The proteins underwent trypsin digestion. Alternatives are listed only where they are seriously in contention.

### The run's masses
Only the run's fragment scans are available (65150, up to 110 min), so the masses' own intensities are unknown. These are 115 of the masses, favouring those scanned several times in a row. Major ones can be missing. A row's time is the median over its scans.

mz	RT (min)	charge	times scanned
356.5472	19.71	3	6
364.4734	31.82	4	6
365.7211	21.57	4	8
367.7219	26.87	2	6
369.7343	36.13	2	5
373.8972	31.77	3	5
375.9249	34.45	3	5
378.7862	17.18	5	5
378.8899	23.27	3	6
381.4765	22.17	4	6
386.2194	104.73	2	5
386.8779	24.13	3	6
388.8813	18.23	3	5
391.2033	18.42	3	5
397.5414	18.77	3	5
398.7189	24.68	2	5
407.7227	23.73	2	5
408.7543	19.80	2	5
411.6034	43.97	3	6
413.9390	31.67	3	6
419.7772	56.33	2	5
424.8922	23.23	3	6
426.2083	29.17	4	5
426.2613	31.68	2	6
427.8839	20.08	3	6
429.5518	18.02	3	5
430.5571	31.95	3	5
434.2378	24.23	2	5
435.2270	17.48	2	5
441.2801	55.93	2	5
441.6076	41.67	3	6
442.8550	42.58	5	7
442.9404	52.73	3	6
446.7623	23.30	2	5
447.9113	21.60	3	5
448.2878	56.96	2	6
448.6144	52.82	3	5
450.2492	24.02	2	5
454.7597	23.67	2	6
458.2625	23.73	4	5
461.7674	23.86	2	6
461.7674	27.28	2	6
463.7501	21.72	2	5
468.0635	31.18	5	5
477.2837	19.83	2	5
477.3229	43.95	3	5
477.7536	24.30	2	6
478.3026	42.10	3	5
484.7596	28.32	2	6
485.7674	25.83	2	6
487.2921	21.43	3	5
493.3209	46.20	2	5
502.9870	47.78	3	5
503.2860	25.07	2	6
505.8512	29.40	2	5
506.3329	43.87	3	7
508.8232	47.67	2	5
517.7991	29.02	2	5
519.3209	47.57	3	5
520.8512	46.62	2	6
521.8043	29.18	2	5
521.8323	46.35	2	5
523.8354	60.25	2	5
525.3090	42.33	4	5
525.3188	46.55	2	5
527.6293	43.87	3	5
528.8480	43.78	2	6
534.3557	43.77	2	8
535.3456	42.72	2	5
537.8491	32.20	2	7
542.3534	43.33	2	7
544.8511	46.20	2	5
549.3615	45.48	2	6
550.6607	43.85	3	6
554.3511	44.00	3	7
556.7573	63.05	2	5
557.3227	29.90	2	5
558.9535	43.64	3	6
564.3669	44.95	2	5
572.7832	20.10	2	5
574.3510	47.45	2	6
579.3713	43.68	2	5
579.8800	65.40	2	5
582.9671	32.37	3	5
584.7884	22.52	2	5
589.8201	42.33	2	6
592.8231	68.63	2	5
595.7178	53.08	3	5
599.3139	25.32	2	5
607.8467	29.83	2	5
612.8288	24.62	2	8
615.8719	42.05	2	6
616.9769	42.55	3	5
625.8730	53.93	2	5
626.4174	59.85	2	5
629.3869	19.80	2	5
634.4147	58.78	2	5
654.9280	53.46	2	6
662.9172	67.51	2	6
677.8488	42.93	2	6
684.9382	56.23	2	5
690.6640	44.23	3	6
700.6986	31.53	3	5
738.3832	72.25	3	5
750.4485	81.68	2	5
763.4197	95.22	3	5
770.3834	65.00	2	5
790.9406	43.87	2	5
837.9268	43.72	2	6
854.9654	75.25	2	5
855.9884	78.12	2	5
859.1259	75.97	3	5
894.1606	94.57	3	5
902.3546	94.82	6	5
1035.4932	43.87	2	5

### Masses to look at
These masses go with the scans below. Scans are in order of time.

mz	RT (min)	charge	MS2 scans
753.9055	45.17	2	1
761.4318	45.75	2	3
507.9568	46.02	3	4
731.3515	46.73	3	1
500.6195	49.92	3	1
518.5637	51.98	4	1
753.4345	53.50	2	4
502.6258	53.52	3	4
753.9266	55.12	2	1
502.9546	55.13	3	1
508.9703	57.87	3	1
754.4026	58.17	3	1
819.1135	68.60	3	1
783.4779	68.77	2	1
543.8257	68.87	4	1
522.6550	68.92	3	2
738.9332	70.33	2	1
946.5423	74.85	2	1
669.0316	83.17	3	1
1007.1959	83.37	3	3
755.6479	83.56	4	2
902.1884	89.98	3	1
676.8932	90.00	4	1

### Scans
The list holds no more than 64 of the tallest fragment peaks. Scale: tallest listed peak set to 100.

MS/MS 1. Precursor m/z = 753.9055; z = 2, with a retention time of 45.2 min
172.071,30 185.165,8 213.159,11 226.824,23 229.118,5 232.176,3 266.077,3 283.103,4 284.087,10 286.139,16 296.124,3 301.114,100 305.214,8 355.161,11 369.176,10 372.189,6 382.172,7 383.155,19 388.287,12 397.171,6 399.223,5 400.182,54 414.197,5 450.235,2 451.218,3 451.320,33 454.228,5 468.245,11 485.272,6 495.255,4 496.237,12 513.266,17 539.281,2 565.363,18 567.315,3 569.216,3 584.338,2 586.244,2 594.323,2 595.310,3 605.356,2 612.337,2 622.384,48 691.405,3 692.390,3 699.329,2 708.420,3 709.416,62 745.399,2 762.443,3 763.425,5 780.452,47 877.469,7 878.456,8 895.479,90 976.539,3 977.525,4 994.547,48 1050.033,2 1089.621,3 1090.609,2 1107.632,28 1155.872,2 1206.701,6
Peaks accounted for: 451.320 is y1 +K[TMTpro], 565.363 is y2 +N, 622.384 is y3 +G, 709.416 is y4 +S, 780.452 is y5 +A, 895.479 is y6 +D, 994.547 is y7 +V, 1107.632 is y8 +L, 1206.701 is y9 +V, 172.071 is b2 +NG, 301.114 is b3 +E, 400.182 is b4 +V, 513.266 is b5 +L, 612.337 is b6 +V, 605.356 is y3-NH3, 691.405 is y4-H2O, 692.390 is y4-NH3, 762.443 is y5-H2O, 763.425 is y5-NH3, 877.469 is y6-H2O, 878.456 is y6-NH3, 976.539 is y7-H2O, 977.525 is y7-NH3, 1089.621 is y8-H2O, 1090.609 is y8-NH3, 283.103 is b3-H2O, 284.087 is b3-NH3, 382.172 is b4-H2O, 383.155 is b4-NH3, 495.255 is b5-H2O, 496.237 is b5-NH3, 594.323 is b6-H2O, 595.310 is b6-NH3, 372.189 is a4, 485.272 is a5, 584.338 is a6, 745.399 is precursor-NH3++, 185.165 is internal-VL-CO, 213.159 is internal-VL, 229.118 is internal-EV, 286.139 is internal-GEV, 399.223 is internal-GEVL, 305.214 is cleaved tag
Candidate sequences:
- NGEVLVDASGNK[TMTpro] 99%

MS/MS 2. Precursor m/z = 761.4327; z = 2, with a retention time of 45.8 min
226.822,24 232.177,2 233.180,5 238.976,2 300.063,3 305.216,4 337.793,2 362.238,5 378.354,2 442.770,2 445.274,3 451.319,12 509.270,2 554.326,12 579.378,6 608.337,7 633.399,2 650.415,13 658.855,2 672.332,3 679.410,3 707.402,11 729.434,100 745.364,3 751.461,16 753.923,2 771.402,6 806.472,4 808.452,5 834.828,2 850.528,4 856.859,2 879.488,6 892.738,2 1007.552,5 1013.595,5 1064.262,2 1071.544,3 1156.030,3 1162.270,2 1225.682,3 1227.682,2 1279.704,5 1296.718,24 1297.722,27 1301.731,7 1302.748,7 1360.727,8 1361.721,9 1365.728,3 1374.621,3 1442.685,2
Peaks accounted for: 451.319 is y1 +K[TMTpro], 579.378 is y2 +Q, 650.415 is y3 +A, 751.461 is y4 +T, 850.528 is y5 +V, 1013.595 is y6 +Y, 362.238 is b1 +[TMTpro]-G, 509.270 is b2 +M[Oxidation], 672.332 is b3 +Y, 771.402 is b4 +V, 1071.544 is b7 +TAQ, 445.274 is b2-CH4SO, 608.337 is b3-CH4SO, 707.402 is b4-CH4SO, 808.452 is b5-CH4SO, 879.488 is b6-CH4SO, 1007.552 is b7-CH4SO, 729.434 is precursor-CH4SO++, 305.216 is cleaved tag
Candidate sequences:
- [TMTpro]-GM[Oxidation]YVTAQK[TMTpro] 99%

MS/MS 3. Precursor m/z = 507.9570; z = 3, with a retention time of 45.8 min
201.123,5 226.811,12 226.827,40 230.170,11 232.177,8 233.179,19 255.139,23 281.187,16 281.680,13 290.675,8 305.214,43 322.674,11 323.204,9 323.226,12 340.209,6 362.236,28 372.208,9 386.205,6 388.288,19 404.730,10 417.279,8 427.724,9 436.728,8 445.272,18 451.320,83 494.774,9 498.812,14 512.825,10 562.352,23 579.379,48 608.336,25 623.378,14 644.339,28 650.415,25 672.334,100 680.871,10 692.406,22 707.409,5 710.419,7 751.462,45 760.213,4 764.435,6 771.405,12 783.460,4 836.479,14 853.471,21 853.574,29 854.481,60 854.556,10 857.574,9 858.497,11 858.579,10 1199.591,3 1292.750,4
Same neutral mass as scan 2, in a different charge state and at about the same time. Recurring here: that scan's b1, b3, b4, y1, y2, y3 and y4.
Peaks accounted for: 451.320 is y1 +K[TMTpro], 579.379 is y2 +Q, 650.415 is y3 +A, 751.462 is y4 +T, 362.236 is b1 +[TMTpro]-G, 672.334 is b3 +M[Oxidation]Y, 771.405 is b4 +V, 562.352 is y2-NH3, 281.680 is y2-NH3++, 445.272 is b2-CH4SO, 608.336 is b3-CH4SO, 707.409 is b4-CH4SO, 644.339 is a3, 201.123 is internal-VT, 305.214 is cleaved tag
Candidate sequences:
- [TMTpro]-GM[Oxidation]YVTAQK[TMTpro] 99%

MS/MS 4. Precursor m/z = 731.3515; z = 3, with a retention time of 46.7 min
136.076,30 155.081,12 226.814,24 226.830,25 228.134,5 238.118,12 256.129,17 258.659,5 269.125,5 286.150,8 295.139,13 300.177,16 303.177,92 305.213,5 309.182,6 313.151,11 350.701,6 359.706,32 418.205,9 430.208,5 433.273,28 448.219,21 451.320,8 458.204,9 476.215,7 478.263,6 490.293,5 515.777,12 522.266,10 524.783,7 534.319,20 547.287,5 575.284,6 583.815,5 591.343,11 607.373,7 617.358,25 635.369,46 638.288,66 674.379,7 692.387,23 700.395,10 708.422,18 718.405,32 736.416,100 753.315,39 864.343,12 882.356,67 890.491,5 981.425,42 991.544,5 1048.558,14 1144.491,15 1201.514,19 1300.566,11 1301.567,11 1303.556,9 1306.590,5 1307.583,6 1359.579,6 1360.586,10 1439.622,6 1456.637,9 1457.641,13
Peaks accounted for: 303.177 is y2 +QR, 418.205 is y3 +D, 638.288 is y5 +GY, 753.315 is y6 +D, 882.356 is y7 +E, 981.425 is y8 +V, 1144.491 is y9 +Y, 1201.514 is y10 +G, 1359.579 is y12 +GT, 1456.637 is y13 +P, 433.273 is b1 +[TMTpro]-Q, 534.319 is b2 +T, 635.369 is b3 +T, 736.416 is b4 +T, 890.491 is b6 +PG, 991.544 is b7 +T, 1048.558 is b8 +G, 286.150 is y2-NH3, 864.343 is y7-H2O, 1439.622 is y13-NH3, 617.358 is b3-H2O, 718.405 is b4-H2O, 607.373 is a3, 708.422 is a4, 155.081 is internal-PG, 238.118 is internal-TPG-H2O, 256.129 is internal-TPG, 313.151 is internal-PGTG, 476.215 is internal-PGTGY, 575.284 is internal-PGTGYV, 136.076 is immonium Y, 305.213 is cleaved tag, 1360.586 is y12 isotope, 1457.641 is y13 isotope
Candidate sequences:
- [TMTpro]-QTTTPGTGYVEDGYDQR 99%

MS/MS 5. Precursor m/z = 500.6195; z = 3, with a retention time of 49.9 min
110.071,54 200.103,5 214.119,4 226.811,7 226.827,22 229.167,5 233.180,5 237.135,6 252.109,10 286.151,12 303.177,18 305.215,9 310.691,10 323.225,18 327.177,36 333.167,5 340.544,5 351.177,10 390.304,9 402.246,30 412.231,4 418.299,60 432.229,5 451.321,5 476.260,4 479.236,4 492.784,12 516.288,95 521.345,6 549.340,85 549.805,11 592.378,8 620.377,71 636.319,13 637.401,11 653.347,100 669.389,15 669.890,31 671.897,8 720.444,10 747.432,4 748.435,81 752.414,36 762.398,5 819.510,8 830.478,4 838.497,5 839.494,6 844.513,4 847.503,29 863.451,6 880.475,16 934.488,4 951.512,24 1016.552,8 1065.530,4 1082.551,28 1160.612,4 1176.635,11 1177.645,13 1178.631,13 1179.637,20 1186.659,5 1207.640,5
Peaks accounted for: 303.177 is y3 +GAR, 402.246 is y4 +V, 516.288 is y5 +N, 653.347 is y6 +H, 327.177 is y6++, 752.414 is y7 +V, 880.475 is y8 +Q, 951.512 is y9 +A, 476.260 is y9++, 1082.551 is y10 +M, 418.299 is b1 +[TMTpro]-L, 549.340 is b2 +M, 620.377 is b3 +A, 748.435 is b4 +Q, 847.503 is b5 +V, 492.784 is b6++ +H, 549.805 is b7++ +N, 286.151 is y3-NH3, 636.319 is y6-NH3, 863.451 is y8-NH3, 432.229 is y8-NH3++, 934.488 is y9-NH3, 1065.530 is y10-NH3, 830.478 is b5-NH3, 390.304 is a1, 521.345 is a2, 592.378 is a3, 720.444 is a4, 819.510 is a5, 200.103 is internal-AQ, 214.119 is internal-NV, 237.135 is internal-VH, 252.109 is internal-HN, 351.177 is internal-VHN, 479.236 is internal-QVHN, 110.071 is immonium H, 305.215 is cleaved tag
Candidate sequences:
- [TMTpro]-LMAQVHNVGAR 99%

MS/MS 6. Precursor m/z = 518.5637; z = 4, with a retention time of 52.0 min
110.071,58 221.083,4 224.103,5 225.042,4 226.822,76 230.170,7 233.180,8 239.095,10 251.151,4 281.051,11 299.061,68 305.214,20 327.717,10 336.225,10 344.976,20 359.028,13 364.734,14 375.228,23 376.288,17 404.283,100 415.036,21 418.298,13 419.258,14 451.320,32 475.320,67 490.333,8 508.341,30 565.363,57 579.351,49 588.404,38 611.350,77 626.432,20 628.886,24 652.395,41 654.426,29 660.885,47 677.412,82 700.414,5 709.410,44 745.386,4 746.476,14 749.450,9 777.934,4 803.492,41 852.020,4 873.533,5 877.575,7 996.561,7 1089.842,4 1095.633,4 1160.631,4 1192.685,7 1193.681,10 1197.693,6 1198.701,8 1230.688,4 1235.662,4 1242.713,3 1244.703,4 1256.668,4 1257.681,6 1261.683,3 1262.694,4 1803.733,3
Peaks accounted for: 451.320 is y1 +K[TMTpro], 611.350 is y8++, 660.885 is y9++ +V, 709.410 is y10++ +P, 777.934 is y11++ +H, 404.283 is b1 +[TMTpro]-V, 654.426 is b3 +LH, 327.717 is b3++, 873.533 is y5-CH4SO, 579.351 is y8-CH4SO++, 628.886 is y9-CH4SO++, 677.412 is y10-CH4SO++, 376.288 is a1, 626.432 is a3, 110.071 is immonium H, 305.214 is cleaved tag
Candidate sequences:
- [TMTpro]-VLHPVAGRPM[Oxidation]IEK[TMTpro] 98%
Probable second peptide in the scan: [TMTpro]-VAITGGPSGGK[TMTpro], charge 3, m/z 517.98; its peaks: 475.320 is b2, 508.341 is y2, 565.363 is y3, 588.404 is b3, 652.395 is y4, 746.476 is b5, 749.450 is y5, 803.492 is b6

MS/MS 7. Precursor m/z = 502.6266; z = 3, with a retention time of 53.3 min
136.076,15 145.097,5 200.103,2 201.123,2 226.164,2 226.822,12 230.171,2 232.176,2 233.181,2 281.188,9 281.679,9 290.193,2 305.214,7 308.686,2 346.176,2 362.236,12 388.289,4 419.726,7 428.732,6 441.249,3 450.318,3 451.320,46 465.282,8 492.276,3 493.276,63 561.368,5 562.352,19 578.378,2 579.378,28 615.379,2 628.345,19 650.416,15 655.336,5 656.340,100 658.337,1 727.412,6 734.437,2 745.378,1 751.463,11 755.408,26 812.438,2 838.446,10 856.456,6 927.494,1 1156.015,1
Compared with scan 3, this peptide measures about 15.99 Da lighter. The peaks in common include that scan's b1, y1, y2, y3 and y4. Moved by the same mass: that scan's b3 to 656.340, b4 to 755.408.
Peaks accounted for: 451.320 is y1 +K[TMTpro], 226.164 is y1++, 579.378 is y2 +Q, 290.193 is y2++, 650.416 is y3 +A, 751.463 is y4 +T, 362.236 is b1 +[TMTpro]-G, 493.276 is b2 +M, 656.340 is b3 +Y, 755.408 is b4 +V, 856.456 is b5 +T, 927.494 is b6 +A, 561.368 is y2-H2O, 562.352 is y2-NH3, 281.679 is y2-NH3++, 734.437 is y4-NH3, 838.446 is b5-H2O, 465.282 is a2, 628.345 is a3, 727.412 is a4, 200.103 is internal-AQ, 201.123 is internal-VT, 136.076 is immonium Y, 305.214 is cleaved tag
Candidate sequences:
- [TMTpro]-GMYVTAQK[TMTpro] 99%

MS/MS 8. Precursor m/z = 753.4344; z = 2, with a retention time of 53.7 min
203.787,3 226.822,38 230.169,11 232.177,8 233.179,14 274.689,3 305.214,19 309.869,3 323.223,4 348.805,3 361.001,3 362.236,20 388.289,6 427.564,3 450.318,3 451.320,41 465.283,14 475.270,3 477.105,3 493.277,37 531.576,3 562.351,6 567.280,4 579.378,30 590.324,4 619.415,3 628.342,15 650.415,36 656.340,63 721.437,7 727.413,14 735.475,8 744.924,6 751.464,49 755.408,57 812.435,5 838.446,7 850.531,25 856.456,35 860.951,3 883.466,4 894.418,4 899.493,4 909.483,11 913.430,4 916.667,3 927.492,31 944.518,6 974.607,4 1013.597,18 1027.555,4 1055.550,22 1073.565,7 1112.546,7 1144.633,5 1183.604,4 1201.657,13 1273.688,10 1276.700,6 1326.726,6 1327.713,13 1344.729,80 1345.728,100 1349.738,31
The same neutral mass as scan 7, in a different charge state and at about the same time. Recurring here: scan 7's b3, b4, b5, b6, y1, y2, y3 and y4.
Peaks accounted for: 451.320 is y1 +K[TMTpro], 579.378 is y2 +Q, 650.415 is y3 +A, 751.464 is y4 +T, 850.531 is y5 +V, 1013.597 is y6 +Y, 1144.633 is y7 +M, 362.236 is b1 +[TMTpro]-G, 493.277 is b2 +M, 656.340 is b3 +Y, 755.408 is b4 +V, 856.456 is b5 +T, 927.492 is b6 +A, 1055.550 is b7 +Q, 562.351 is y2-NH3, 475.270 is b2-H2O, 838.446 is b5-H2O, 909.483 is b6-H2O, 465.283 is a2, 628.342 is a3, 727.413 is a4, 899.493 is a6, 1027.555 is a7, 744.924 is precursor-NH3++, 305.214 is cleaved tag
Candidate sequences:
- [TMTpro]-GMYVTAQK[TMTpro] 99%

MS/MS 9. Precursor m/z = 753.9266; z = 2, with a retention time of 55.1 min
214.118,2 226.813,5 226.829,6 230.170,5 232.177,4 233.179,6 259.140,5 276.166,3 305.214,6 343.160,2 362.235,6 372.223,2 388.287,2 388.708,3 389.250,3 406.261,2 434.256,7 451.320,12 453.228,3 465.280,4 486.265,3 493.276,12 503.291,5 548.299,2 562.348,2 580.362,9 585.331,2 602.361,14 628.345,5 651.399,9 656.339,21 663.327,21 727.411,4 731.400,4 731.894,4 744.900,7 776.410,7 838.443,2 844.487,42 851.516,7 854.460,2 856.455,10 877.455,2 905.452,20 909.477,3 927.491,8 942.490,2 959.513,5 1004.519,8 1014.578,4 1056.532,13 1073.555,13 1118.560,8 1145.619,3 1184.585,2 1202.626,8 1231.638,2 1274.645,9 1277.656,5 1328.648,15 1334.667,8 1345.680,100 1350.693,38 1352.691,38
Relative to scan 7, the neutral mass is about 0.98 Da heavier. Shared peaks include scan 7's b1, b2, b3, b5, b6 and y1. Moved by the same mass: that scan's y2 to 580.362, y3 to 651.399.
Peaks accounted for: 451.320 is y1 +K[TMTpro], 580.362 is y2 +Q[Deamidated], 651.399 is y3 +A, 851.516 is y5 +VT, 1014.578 is y6 +Y, 1145.619 is y7 +M, 362.235 is b1 +[TMTpro]-G, 493.276 is b2 +M, 656.339 is b3 +Y, 856.455 is b5 +VT, 927.491 is b6 +A, 1056.532 is b7 +Q[Deamidated], 562.348 is y2-H2O, 838.443 is b5-H2O, 909.477 is b6-H2O, 465.280 is a2, 628.345 is a3, 305.214 is cleaved tag
Candidate sequences:
- [TMTpro]-GMYVTAQ[Deamidated]K[TMTpro] 99%

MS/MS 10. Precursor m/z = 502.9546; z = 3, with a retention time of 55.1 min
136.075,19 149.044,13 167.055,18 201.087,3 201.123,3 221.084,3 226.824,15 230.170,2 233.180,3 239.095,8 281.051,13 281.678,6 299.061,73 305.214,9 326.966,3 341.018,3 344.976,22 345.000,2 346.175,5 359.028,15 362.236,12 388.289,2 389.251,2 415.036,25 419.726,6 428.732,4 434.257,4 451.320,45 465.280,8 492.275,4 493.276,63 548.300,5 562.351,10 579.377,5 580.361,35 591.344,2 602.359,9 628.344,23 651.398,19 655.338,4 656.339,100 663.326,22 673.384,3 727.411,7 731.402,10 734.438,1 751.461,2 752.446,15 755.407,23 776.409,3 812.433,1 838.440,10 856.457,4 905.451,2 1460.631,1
Same neutral mass as scan 9, at another charge and at about the same time. Recurring here: scan 9's b1, b2, b3, b5, y1, y2 and y3.
Peaks accounted for: 451.320 is y1 +K[TMTpro], 580.361 is y2 +Q[Deamidated], 651.398 is y3 +A, 752.446 is y4 +T, 362.236 is b1 +[TMTpro]-G, 493.276 is b2 +M, 656.339 is b3 +Y, 755.407 is b4 +V, 856.457 is b5 +T, 562.351 is y2-H2O, 734.438 is y4-H2O, 838.440 is b5-H2O, 465.280 is a2, 628.344 is a3, 727.411 is a4, 201.087 is internal-AQ[Deamidated], 201.123 is internal-VT, 136.075 is immonium Y, 305.214 is cleaved tag
Candidate sequences:
- [TMTpro]-GMYVTAQ[Deamidated]K[TMTpro] 98%

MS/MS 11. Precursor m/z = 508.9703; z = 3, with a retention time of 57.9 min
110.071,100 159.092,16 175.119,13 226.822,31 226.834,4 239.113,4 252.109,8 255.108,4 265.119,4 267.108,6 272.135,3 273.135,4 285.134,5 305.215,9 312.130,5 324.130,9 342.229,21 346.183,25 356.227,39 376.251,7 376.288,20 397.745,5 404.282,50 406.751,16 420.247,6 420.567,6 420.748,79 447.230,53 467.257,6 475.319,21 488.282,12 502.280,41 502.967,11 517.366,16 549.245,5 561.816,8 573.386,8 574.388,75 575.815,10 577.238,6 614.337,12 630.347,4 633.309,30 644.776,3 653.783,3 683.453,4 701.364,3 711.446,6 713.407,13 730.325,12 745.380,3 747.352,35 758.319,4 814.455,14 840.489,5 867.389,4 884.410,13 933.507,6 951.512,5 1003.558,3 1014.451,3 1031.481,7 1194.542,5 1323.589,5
Peaks accounted for: 175.119 is y1 +R, 614.337 is y5, 713.407 is y6 +V, 814.455 is y7 +T, 951.512 is y8 +H, 376.251 is b1 +[TMTpro]-A, 475.319 is b2 +V, 574.388 is b3 +V, 711.446 is b4 +H, 356.227 is b4++, 406.751 is b5++ +T, 933.507 is y8-H2O, 467.257 is y8-H2O++, 397.745 is b5-H2O++, 683.453 is a4, 502.967 is precursor-H2O+++, 110.071 is immonium H, 159.092 is immonium W, 305.215 is cleaved tag
Candidate sequences:
- [TMTpro]-AVVHTVGPVWR 99%
Probable second peptide in the scan: [TMTpro]-VIGHEYFHNWTGNR, charge 4, m/z 509.26; its peaks: 346.183 is y3, 447.230 is y4, 517.366 is b2, 633.309 is y5, 747.352 is y6, 840.489 is b5, 884.410 is y7, 1003.558 is b6, 1031.481 is y8, 1194.542 is y9, 1323.589 is y10

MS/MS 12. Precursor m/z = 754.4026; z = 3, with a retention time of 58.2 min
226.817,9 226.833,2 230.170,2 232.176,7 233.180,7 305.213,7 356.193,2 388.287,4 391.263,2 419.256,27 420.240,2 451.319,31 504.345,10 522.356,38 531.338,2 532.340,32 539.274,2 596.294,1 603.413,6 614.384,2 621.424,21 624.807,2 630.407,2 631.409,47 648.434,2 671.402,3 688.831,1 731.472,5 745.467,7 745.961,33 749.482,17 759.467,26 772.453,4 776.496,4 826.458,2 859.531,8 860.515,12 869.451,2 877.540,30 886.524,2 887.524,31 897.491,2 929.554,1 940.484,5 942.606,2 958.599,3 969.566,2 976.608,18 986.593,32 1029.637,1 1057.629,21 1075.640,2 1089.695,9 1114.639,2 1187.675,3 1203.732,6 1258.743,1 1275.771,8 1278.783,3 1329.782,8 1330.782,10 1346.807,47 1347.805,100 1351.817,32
Peaks accounted for: 451.319 is y1 +K[TMTpro], 614.384 is y2 +Y, 671.402 is y3 +G, 772.453 is y4 +T, 419.256 is b1 +[TMTpro]-N, 869.451 is b4 +WTY, 940.484 is b5 +A, 539.274 is b6++ +H, 596.294 is b7++ +N, 624.807 is b8++ +G, 688.831 is b9++ +Q, 391.263 is a1, 305.213 is cleaved tag
Candidate sequences:
- [TMTpro]-NWTYAHNGQLTGYK[TMTpro] 90%
Probable second peptide in the scan: [TMTpro]-NLVQQVAK[TMTpro], charge 2, m/z 754.47; its peaks: 522.356 is y2, 532.340 is b2, 621.424 is y3, 631.409 is b3, 749.482 is y4, 759.467 is b4, 877.540 is y5, 887.524 is b5, 976.608 is y6, 986.593 is b6, 1057.629 is b7, 1089.695 is y7

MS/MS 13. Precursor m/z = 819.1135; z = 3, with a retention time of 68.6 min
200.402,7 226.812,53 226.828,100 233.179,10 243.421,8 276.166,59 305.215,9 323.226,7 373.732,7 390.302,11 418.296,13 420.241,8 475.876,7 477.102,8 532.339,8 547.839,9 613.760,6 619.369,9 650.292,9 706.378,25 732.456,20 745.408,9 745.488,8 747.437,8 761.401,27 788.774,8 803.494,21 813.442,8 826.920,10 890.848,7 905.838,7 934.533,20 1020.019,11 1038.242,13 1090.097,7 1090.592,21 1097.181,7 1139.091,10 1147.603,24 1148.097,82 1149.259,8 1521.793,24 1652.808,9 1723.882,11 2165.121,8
Peaks accounted for: 276.166 is y2 +TR, 650.292 is y5 +VC[Carbamidomethyl]D, 1521.793 is y10, 761.401 is y10++, 826.920 is y11++ +M, 1723.882 is y12 +A, 418.296 is b1 +[TMTpro]-I, 532.339 is b2 +N, 619.369 is b3 +S, 732.456 is b4 +L, 803.494 is b5 +A, 934.533 is b6 +M, 1090.592 is b14++, 390.302 is a1, 813.442 is precursor-NH3+++, 305.215 is cleaved tag
Candidate sequences:
- [TMTpro]-INSLAMPVK[TMTpro]NEVC[Carbamidomethyl]DTR 99%

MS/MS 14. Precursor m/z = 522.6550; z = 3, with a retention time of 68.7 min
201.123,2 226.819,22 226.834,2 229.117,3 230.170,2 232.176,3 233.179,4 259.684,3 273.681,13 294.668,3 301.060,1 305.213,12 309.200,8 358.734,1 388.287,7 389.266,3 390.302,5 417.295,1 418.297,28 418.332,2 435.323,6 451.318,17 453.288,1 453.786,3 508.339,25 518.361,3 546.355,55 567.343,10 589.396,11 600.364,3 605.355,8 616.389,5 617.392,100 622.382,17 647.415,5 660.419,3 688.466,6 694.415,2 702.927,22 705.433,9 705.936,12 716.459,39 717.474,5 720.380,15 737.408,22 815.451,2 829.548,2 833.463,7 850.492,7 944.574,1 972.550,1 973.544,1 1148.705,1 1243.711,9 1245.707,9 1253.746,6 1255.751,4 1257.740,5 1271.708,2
Peaks accounted for: 451.318 is y1 +K[TMTpro], 508.339 is y2 +G, 622.382 is y3 +N, 737.408 is y4 +D, 850.492 is y5 +L, 418.297 is b1 +[TMTpro]-L, 546.355 is b2 +Q, 617.392 is b3 +A, 716.459 is b4 +V, 829.548 is b5 +L, 944.574 is b6 +D, 605.355 is y3-NH3, 720.380 is y4-NH3, 833.463 is y5-NH3, 600.364 is b3-NH3, 390.302 is a1, 518.361 is a2, 589.396 is a3, 688.466 is a4, 201.123 is internal-LD-CO, 229.117 is internal-LD, 305.213 is cleaved tag
Candidate sequences:
- [TMTpro]-LQAVLDNGK[TMTpro] 99%

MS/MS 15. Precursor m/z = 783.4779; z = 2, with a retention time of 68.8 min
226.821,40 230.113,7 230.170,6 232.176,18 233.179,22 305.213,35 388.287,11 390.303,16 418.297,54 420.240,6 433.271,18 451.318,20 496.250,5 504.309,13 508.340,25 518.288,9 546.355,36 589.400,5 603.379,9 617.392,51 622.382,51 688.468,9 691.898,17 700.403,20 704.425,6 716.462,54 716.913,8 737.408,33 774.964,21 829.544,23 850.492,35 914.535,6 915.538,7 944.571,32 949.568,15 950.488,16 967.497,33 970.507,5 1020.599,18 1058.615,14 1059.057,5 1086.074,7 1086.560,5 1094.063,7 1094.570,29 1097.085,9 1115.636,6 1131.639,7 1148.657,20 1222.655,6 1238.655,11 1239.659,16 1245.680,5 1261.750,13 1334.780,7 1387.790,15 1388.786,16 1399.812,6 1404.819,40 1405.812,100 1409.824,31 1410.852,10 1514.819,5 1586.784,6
Same neutral mass as scan 14, at another charge and at about the same time. The peaks in common include that scan's b4, b5, b6, y1, y2, y3, y4 and y5.
Peaks accounted for: 451.318 is y1 +K[TMTpro], 508.340 is y2 +G, 622.382 is y3 +N, 737.408 is y4 +D, 850.492 is y5 +L, 949.568 is y6 +V, 1020.599 is y7 +A, 1148.657 is y8 +Q, 418.297 is b1 +[TMTpro]-L, 546.355 is b2 +Q, 617.392 is b3 +A, 716.462 is b4 +V, 829.544 is b5 +L, 944.571 is b6 +D, 1058.615 is b7 +N, 1115.636 is b8 +G, 1131.639 is y8-NH3, 390.303 is a1, 589.400 is a3, 688.468 is a4, 774.964 is precursor-NH3++, 305.213 is cleaved tag
Candidate sequences:
- [TMTpro]-LQAVLDNGK[TMTpro] 99%
Probable second peptide in the scan: [TMTpro]-QAVTMDK[TMTpro]PFLNAYSR, charge 3, m/z 783.77; its peaks: 496.250 is y4, 504.309 is b2, 603.379 is b3, 704.425 is b4, 950.488 is b6, 967.497 is y8, 1514.819 is y10

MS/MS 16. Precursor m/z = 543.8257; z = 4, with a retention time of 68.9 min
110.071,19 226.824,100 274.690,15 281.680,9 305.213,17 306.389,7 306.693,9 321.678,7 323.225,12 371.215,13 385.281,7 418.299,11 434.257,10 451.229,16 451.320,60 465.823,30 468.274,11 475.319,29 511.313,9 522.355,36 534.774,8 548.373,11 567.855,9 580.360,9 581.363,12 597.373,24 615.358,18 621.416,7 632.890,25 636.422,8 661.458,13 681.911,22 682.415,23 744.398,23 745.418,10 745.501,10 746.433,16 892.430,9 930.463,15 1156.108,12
Peaks accounted for: 451.320 is y1 +K[TMTpro], 661.458 is y3 +PL, 465.823 is y5++ +IR, 636.422 is y8++ +ILD, 475.319 is b2 +[TMTpro]-VA, 306.693 is b3++ +H, 371.215 is b4++ +E, 451.229 is b5++ +C[Carbamidomethyl], 110.071 is immonium H, 305.213 is cleaved tag
Candidate sequences:
- [TMTpro]-VAHEC[Carbamidomethyl]ILDIRPLK[TMTpro] 99%

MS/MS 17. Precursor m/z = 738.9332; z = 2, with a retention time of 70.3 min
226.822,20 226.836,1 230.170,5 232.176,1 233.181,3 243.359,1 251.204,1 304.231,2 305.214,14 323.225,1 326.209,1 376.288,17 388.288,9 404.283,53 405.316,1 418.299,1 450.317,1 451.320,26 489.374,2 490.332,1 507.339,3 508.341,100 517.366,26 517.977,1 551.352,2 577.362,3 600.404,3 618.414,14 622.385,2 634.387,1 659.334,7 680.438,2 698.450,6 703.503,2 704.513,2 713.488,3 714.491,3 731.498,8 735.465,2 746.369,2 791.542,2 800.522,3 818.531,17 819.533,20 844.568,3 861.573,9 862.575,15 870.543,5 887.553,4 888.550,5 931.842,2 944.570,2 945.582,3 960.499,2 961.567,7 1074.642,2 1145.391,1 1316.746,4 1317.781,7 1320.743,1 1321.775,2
Peaks accounted for: 451.320 is y1 +K[TMTpro], 508.341 is y2 +G, 659.334 is y3 +C[Trioxidation], 746.369 is y4 +S, 960.499 is y6 +TL, 404.283 is b1 +[TMTpro]-V, 517.366 is b2 +L, 618.414 is b3 +T, 731.498 is b4 +L, 818.531 is b5 +S, 490.332 is y2-H2O, 600.404 is b3-H2O, 713.488 is b4-H2O, 800.522 is b5-H2O, 376.288 is a1, 489.374 is a2, 703.503 is a4, 305.214 is cleaved tag
Candidate sequences:
- [TMTpro]-VLTLSC[Trioxidation]GK[TMTpro] 90%

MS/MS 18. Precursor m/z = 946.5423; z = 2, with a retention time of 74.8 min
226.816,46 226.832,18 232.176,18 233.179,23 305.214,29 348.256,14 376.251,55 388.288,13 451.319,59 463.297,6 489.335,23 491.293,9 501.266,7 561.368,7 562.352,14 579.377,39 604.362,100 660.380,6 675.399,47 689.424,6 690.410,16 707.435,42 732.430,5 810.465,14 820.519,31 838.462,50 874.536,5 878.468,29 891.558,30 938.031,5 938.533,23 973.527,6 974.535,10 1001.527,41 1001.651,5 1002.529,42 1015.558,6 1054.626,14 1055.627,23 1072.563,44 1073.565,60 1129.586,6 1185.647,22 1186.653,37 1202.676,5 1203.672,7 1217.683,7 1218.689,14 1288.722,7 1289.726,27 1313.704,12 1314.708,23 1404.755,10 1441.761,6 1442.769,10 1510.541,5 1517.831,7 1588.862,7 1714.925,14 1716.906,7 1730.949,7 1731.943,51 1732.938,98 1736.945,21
Peaks accounted for: 451.319 is y1 +K[TMTpro], 579.377 is y2 +Q, 707.435 is y3 +Q, 820.519 is y4 +L, 891.558 is y5 +A, 1054.626 is y6 +Y, 1217.683 is y7 +Y, 1288.722 is y8 +A, 376.251 is b1 +[TMTpro]-A, 489.335 is b2 +L, 604.362 is b3 +D, 675.399 is b4 +A, 838.462 is b5 +Y, 1001.527 is b6 +Y, 1072.563 is b7 +A, 1185.647 is b8 +L, 1313.704 is b9 +Q, 1441.761 is b10 +Q, 561.368 is y2-H2O, 562.352 is y2-NH3, 689.424 is y3-H2O, 690.410 is y3-NH3, 874.536 is y5-NH3, 348.256 is a1, 810.465 is a5, 973.527 is a6, 938.031 is precursor-NH3++, 305.214 is cleaved tag, 1002.529 is b6 isotope, 1442.769 is b10 isotope
Candidate sequences:
- [TMTpro]-ALDAYYALQQK[TMTpro] 99%

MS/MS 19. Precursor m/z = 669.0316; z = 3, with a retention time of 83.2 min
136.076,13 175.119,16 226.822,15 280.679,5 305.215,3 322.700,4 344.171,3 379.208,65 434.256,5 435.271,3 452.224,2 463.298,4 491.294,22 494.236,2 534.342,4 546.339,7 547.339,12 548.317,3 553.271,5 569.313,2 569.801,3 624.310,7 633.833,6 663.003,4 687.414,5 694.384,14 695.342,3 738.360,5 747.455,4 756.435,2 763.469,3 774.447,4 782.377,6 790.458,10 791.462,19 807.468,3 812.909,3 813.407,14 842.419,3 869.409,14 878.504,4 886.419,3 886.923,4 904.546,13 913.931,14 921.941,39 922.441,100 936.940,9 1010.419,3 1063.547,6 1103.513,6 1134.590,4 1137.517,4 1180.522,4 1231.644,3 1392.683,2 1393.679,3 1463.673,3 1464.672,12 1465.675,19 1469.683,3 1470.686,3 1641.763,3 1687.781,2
Peaks accounted for: 175.119 is y1 +R, 435.271 is y3 +FL, 534.342 is y4 +V, 747.455 is y6 +NV, 1063.547 is y9 +SND, 1134.590 is y10 +A, 1231.644 is y11 +P, 491.294 is b1 +[TMTpro]-W, 687.414 is b3 +PV, 774.447 is b4 +S, 756.435 is b4-H2O, 463.298 is a1, 305.215 is cleaved tag
Candidate sequences:
- [TMTpro]-WPVSPASNDNVVFLR 90%
Probable second peptide in the scan: [TMTpro]-EIPFLYASSAATYGGR, charge 3, m/z 669.69; its peaks: 452.224 is y4, 547.339 is b2, 553.271 is y5, 624.310 is y6, 695.342 is y7, 782.377 is y8, 791.462 is b4, 869.409 is y9, 904.546 is b5, 1103.513 is y11

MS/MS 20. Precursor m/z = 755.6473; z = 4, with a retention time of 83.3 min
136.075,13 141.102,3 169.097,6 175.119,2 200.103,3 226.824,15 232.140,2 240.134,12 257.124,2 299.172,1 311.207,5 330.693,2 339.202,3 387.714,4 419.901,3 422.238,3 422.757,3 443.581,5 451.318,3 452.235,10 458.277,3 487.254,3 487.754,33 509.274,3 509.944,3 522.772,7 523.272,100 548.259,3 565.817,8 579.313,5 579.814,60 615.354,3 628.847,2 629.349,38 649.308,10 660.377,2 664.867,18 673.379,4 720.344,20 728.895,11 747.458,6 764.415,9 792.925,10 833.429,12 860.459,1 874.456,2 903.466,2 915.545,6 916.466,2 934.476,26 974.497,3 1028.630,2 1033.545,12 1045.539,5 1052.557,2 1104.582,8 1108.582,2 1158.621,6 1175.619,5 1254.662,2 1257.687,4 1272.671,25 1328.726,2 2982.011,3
Peaks accounted for: 175.119 is y1 +R, 232.140 is y2 +G, 548.259 is y5 +NMA, 649.308 is y6 +T, 720.344 is y7 +A, 833.429 is y8 +I, 934.476 is y9 +T, 1033.545 is y10 +V, 1104.582 is y11 +A, 1175.619 is y12 +A, 1272.671 is y13 +P, 660.377 is b3 +[TMTpro]-FHA, 330.693 is b3++, 387.714 is b4++ +N, 903.466 is b5 +E, 452.235 is b5++, 974.497 is b6 +A, 487.754 is b6++, 1045.539 is b7 +A, 523.272 is b7++, 1158.621 is b8 +I, 579.814 is b8++, 1257.687 is b9 +V, 629.349 is b9++, 1328.726 is b10 +A, 664.867 is b10++, 728.895 is b11++ +Q, 764.415 is b12++ +A, 792.925 is b13++ +G, 874.456 is b14++ +Y, 916.466 is y9-H2O, 579.313 is y12-H2O++, 1254.662 is y13-H2O, 141.102 is internal-PA-CO, 169.097 is internal-PA, 200.103 is internal-AQ, 240.134 is internal-PAA, 257.124 is internal-QAG, 299.172 is internal-VAQ, 339.202 is internal-PAAV, 136.075 is immonium Y
Candidate sequences:
- [TMTpro]-FHANEAAIVAQAGYPAAVTIATNMAGR 99%

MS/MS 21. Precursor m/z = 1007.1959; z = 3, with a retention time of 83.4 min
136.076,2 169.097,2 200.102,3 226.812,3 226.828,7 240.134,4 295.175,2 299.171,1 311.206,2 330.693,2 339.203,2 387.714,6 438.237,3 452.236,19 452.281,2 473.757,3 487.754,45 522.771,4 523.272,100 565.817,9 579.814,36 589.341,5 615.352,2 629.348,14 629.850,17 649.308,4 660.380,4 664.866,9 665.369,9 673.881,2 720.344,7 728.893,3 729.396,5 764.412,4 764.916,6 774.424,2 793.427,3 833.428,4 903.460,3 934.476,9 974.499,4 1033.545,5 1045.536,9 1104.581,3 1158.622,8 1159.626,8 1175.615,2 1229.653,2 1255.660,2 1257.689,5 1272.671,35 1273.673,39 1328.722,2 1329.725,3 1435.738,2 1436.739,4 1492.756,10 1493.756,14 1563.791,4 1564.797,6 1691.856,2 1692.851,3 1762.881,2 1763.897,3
Same neutral mass as scan 20, in a different charge state and at about the same time. Recurring here: scan 20's y6, y7, y8, y9, y10, y11, y12 and y13.
Peaks accounted for: 649.308 is y6, 720.344 is y7 +A, 833.428 is y8 +I, 934.476 is y9 +T, 1033.545 is y10 +V, 1104.581 is y11 +A, 1175.615 is y12 +A, 1272.671 is y13 +P, 1435.738 is y14 +Y, 1492.756 is y15 +G, 1563.791 is y16 +A, 1691.856 is y17 +Q, 1762.881 is y18 +A, 452.281 is b1 +[TMTpro]-F, 589.341 is b2 +H, 295.175 is b2++, 660.380 is b3 +A, 330.693 is b3++, 774.424 is b4 +N, 387.714 is b4++, 903.460 is b5 +E, 452.236 is b5++, 974.499 is b6 +A, 487.754 is b6++, 1045.536 is b7 +A, 523.272 is b7++, 1158.622 is b8 +I, 579.814 is b8++, 1257.689 is b9 +V, 629.348 is b9++, 1328.722 is b10 +A, 664.866 is b10++, 728.893 is b11++ +Q, 764.412 is b12++ +A, 169.097 is internal-PA, 200.102 is internal-AQ, 240.134 is internal-PAA, 299.171 is internal-VAQ, 339.203 is internal-PAAV, 136.076 is immonium Y, 629.850 is b9++ isotope, 665.369 is b10++ isotope, 729.396 is b11++ isotope, 764.916 is b12++ isotope, 1159.626 is b8 isotope, 1273.673 is y13 isotope, 1329.725 is b10 isotope, 1493.756 is y15 isotope, 1564.797 is y16 isotope, 1763.897 is y18 isotope
Candidate sequences:
- [TMTpro]-FHANEAAIVAQAGYPAAVTIATNMAGR 99%

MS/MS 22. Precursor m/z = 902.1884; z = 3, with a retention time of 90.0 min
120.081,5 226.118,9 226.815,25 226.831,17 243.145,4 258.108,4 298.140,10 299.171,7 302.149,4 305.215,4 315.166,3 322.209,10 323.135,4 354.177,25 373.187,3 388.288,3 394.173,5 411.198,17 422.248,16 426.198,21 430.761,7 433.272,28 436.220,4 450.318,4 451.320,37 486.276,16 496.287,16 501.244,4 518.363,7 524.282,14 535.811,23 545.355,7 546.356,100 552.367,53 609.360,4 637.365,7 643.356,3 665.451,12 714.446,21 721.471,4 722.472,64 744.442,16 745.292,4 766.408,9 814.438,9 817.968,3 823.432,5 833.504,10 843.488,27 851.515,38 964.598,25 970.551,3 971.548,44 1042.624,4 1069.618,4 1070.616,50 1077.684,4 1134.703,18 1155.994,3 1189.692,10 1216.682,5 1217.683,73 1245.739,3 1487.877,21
Peaks accounted for: 451.320 is y1 +K[TMTpro], 552.367 is y2 +T, 665.451 is y3 +L, 722.472 is y4 +G, 851.515 is y5 +E, 964.598 is y6 +L, 1077.684 is y7 +L, 1134.703 is y8 +G, 1487.877 is y12, 744.442 is y12++, 817.968 is y13++ +F, 433.272 is b1 +[TMTpro]-Q, 546.356 is b2 +I, 714.446 is b4 +PA, 843.488 is b5 +E, 971.548 is b6 +Q, 1070.616 is b7 +V, 1217.683 is b8 +F, 833.504 is y5-H2O, 1245.739 is y9-NH3, 518.363 is a2, 1042.624 is a7, 1189.692 is a8, 226.118 is internal-PGA, 258.108 is internal-EQ, 298.140 is internal-PAE, 299.171 is internal-QGL, 302.149 is internal-FPG, 354.177 is internal-PGAQ, 373.187 is internal-FPGA, 411.198 is internal-PGAQG, 426.198 is internal-PAEQ, 524.282 is internal-PGAQGL, 120.081 is immonium F, 305.215 is cleaved tag
Candidate sequences:
- [TMTpro]-QIPAEQVFPGAQGLLEGLTK[TMTpro] 99%

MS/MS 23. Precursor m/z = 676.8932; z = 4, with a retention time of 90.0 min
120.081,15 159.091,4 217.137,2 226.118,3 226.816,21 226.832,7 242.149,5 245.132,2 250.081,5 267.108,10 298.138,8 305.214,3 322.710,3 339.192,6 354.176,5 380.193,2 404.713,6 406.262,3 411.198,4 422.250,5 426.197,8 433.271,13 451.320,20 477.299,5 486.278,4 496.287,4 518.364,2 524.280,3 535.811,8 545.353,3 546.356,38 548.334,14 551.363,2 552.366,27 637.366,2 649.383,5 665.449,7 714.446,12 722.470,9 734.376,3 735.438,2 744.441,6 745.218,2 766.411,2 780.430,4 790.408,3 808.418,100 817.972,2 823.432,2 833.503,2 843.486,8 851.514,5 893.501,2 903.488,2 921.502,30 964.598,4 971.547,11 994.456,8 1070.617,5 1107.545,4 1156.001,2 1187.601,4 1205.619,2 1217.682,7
The same neutral mass as scan 22, at another charge and at about the same time. The peaks in common include scan 22's y1, y2, y3, y4, y5, y6, y12++ and y13++.
Peaks accounted for: 451.320 is y1 +K[TMTpro], 552.366 is y2 +T, 665.449 is y3 +L, 722.470 is y4 +G, 851.514 is y5 +E, 964.598 is y6 +L, 744.441 is y12++, 817.972 is y13++ +F, 433.271 is b1 +[TMTpro]-Q, 546.356 is b2 +I, 714.446 is b4 +PA, 843.486 is b5 +E, 971.547 is b6 +Q, 1070.617 is b7 +V, 1217.682 is b8 +F, 833.503 is y5-H2O, 735.438 is y12-H2O++, 518.364 is a2, 226.118 is internal-PGA, 298.138 is internal-PAE, 354.176 is internal-PGAQ, 411.198 is internal-PGAQG, 426.197 is internal-PAEQ, 524.280 is internal-PGAQGL, 120.081 is immonium F, 305.214 is cleaved tag
Candidate sequences:
- [TMTpro]-QIPAEQVFPGAQGLLEGLTK[TMTpro] 99%

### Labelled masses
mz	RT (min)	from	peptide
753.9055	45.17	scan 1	NGEVLVDASGNK[TMTpro]
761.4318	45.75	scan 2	[TMTpro]-GM[Oxidation]YVTAQK[TMTpro]
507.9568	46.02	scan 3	[TMTpro]-GM[Oxidation]YVTAQK[TMTpro]
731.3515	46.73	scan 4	[TMTpro]-QTTTPGTGYVEDGYDQR
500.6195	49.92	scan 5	[TMTpro]-LMAQVHNVGAR
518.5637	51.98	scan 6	[TMTpro]-VLHPVAGRPM[Oxidation]IEK[TMTpro]
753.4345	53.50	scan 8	[TMTpro]-GMYVTAQK[TMTpro]
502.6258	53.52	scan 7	[TMTpro]-GMYVTAQK[TMTpro]
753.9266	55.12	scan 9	[TMTpro]-GMYVTAQ[Deamidated]K[TMTpro]
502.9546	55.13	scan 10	[TMTpro]-GMYVTAQ[Deamidated]K[TMTpro]
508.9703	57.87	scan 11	[TMTpro]-AVVHTVGPVWR
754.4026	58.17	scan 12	[TMTpro]-NWTYAHNGQLTGYK[TMTpro]
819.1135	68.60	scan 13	[TMTpro]-INSLAMPVK[TMTpro]NEVC[Carbamidomethyl]DTR
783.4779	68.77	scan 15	[TMTpro]-LQAVLDNGK[TMTpro]
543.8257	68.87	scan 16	[TMTpro]-VAHEC[Carbamidomethyl]ILDIRPLK[TMTpro]
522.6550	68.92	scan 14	[TMTpro]-LQAVLDNGK[TMTpro]
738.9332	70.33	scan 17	[TMTpro]-VLTLSC[Trioxidation]GK[TMTpro]
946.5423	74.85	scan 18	[TMTpro]-ALDAYYALQQK[TMTpro]
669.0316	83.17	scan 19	[TMTpro]-WPVSPASNDNVVFLR
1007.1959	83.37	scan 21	[TMTpro]-FHANEAAIVAQAGYPAAVTIATNMAGR
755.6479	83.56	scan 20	[TMTpro]-FHANEAAIVAQAGYPAAVTIATNMAGR
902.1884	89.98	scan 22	[TMTpro]-QIPAEQVFPGAQGLLEGLTK[TMTpro]
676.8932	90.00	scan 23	[TMTpro]-QIPAEQVFPGAQGLLEGLTK[TMTpro]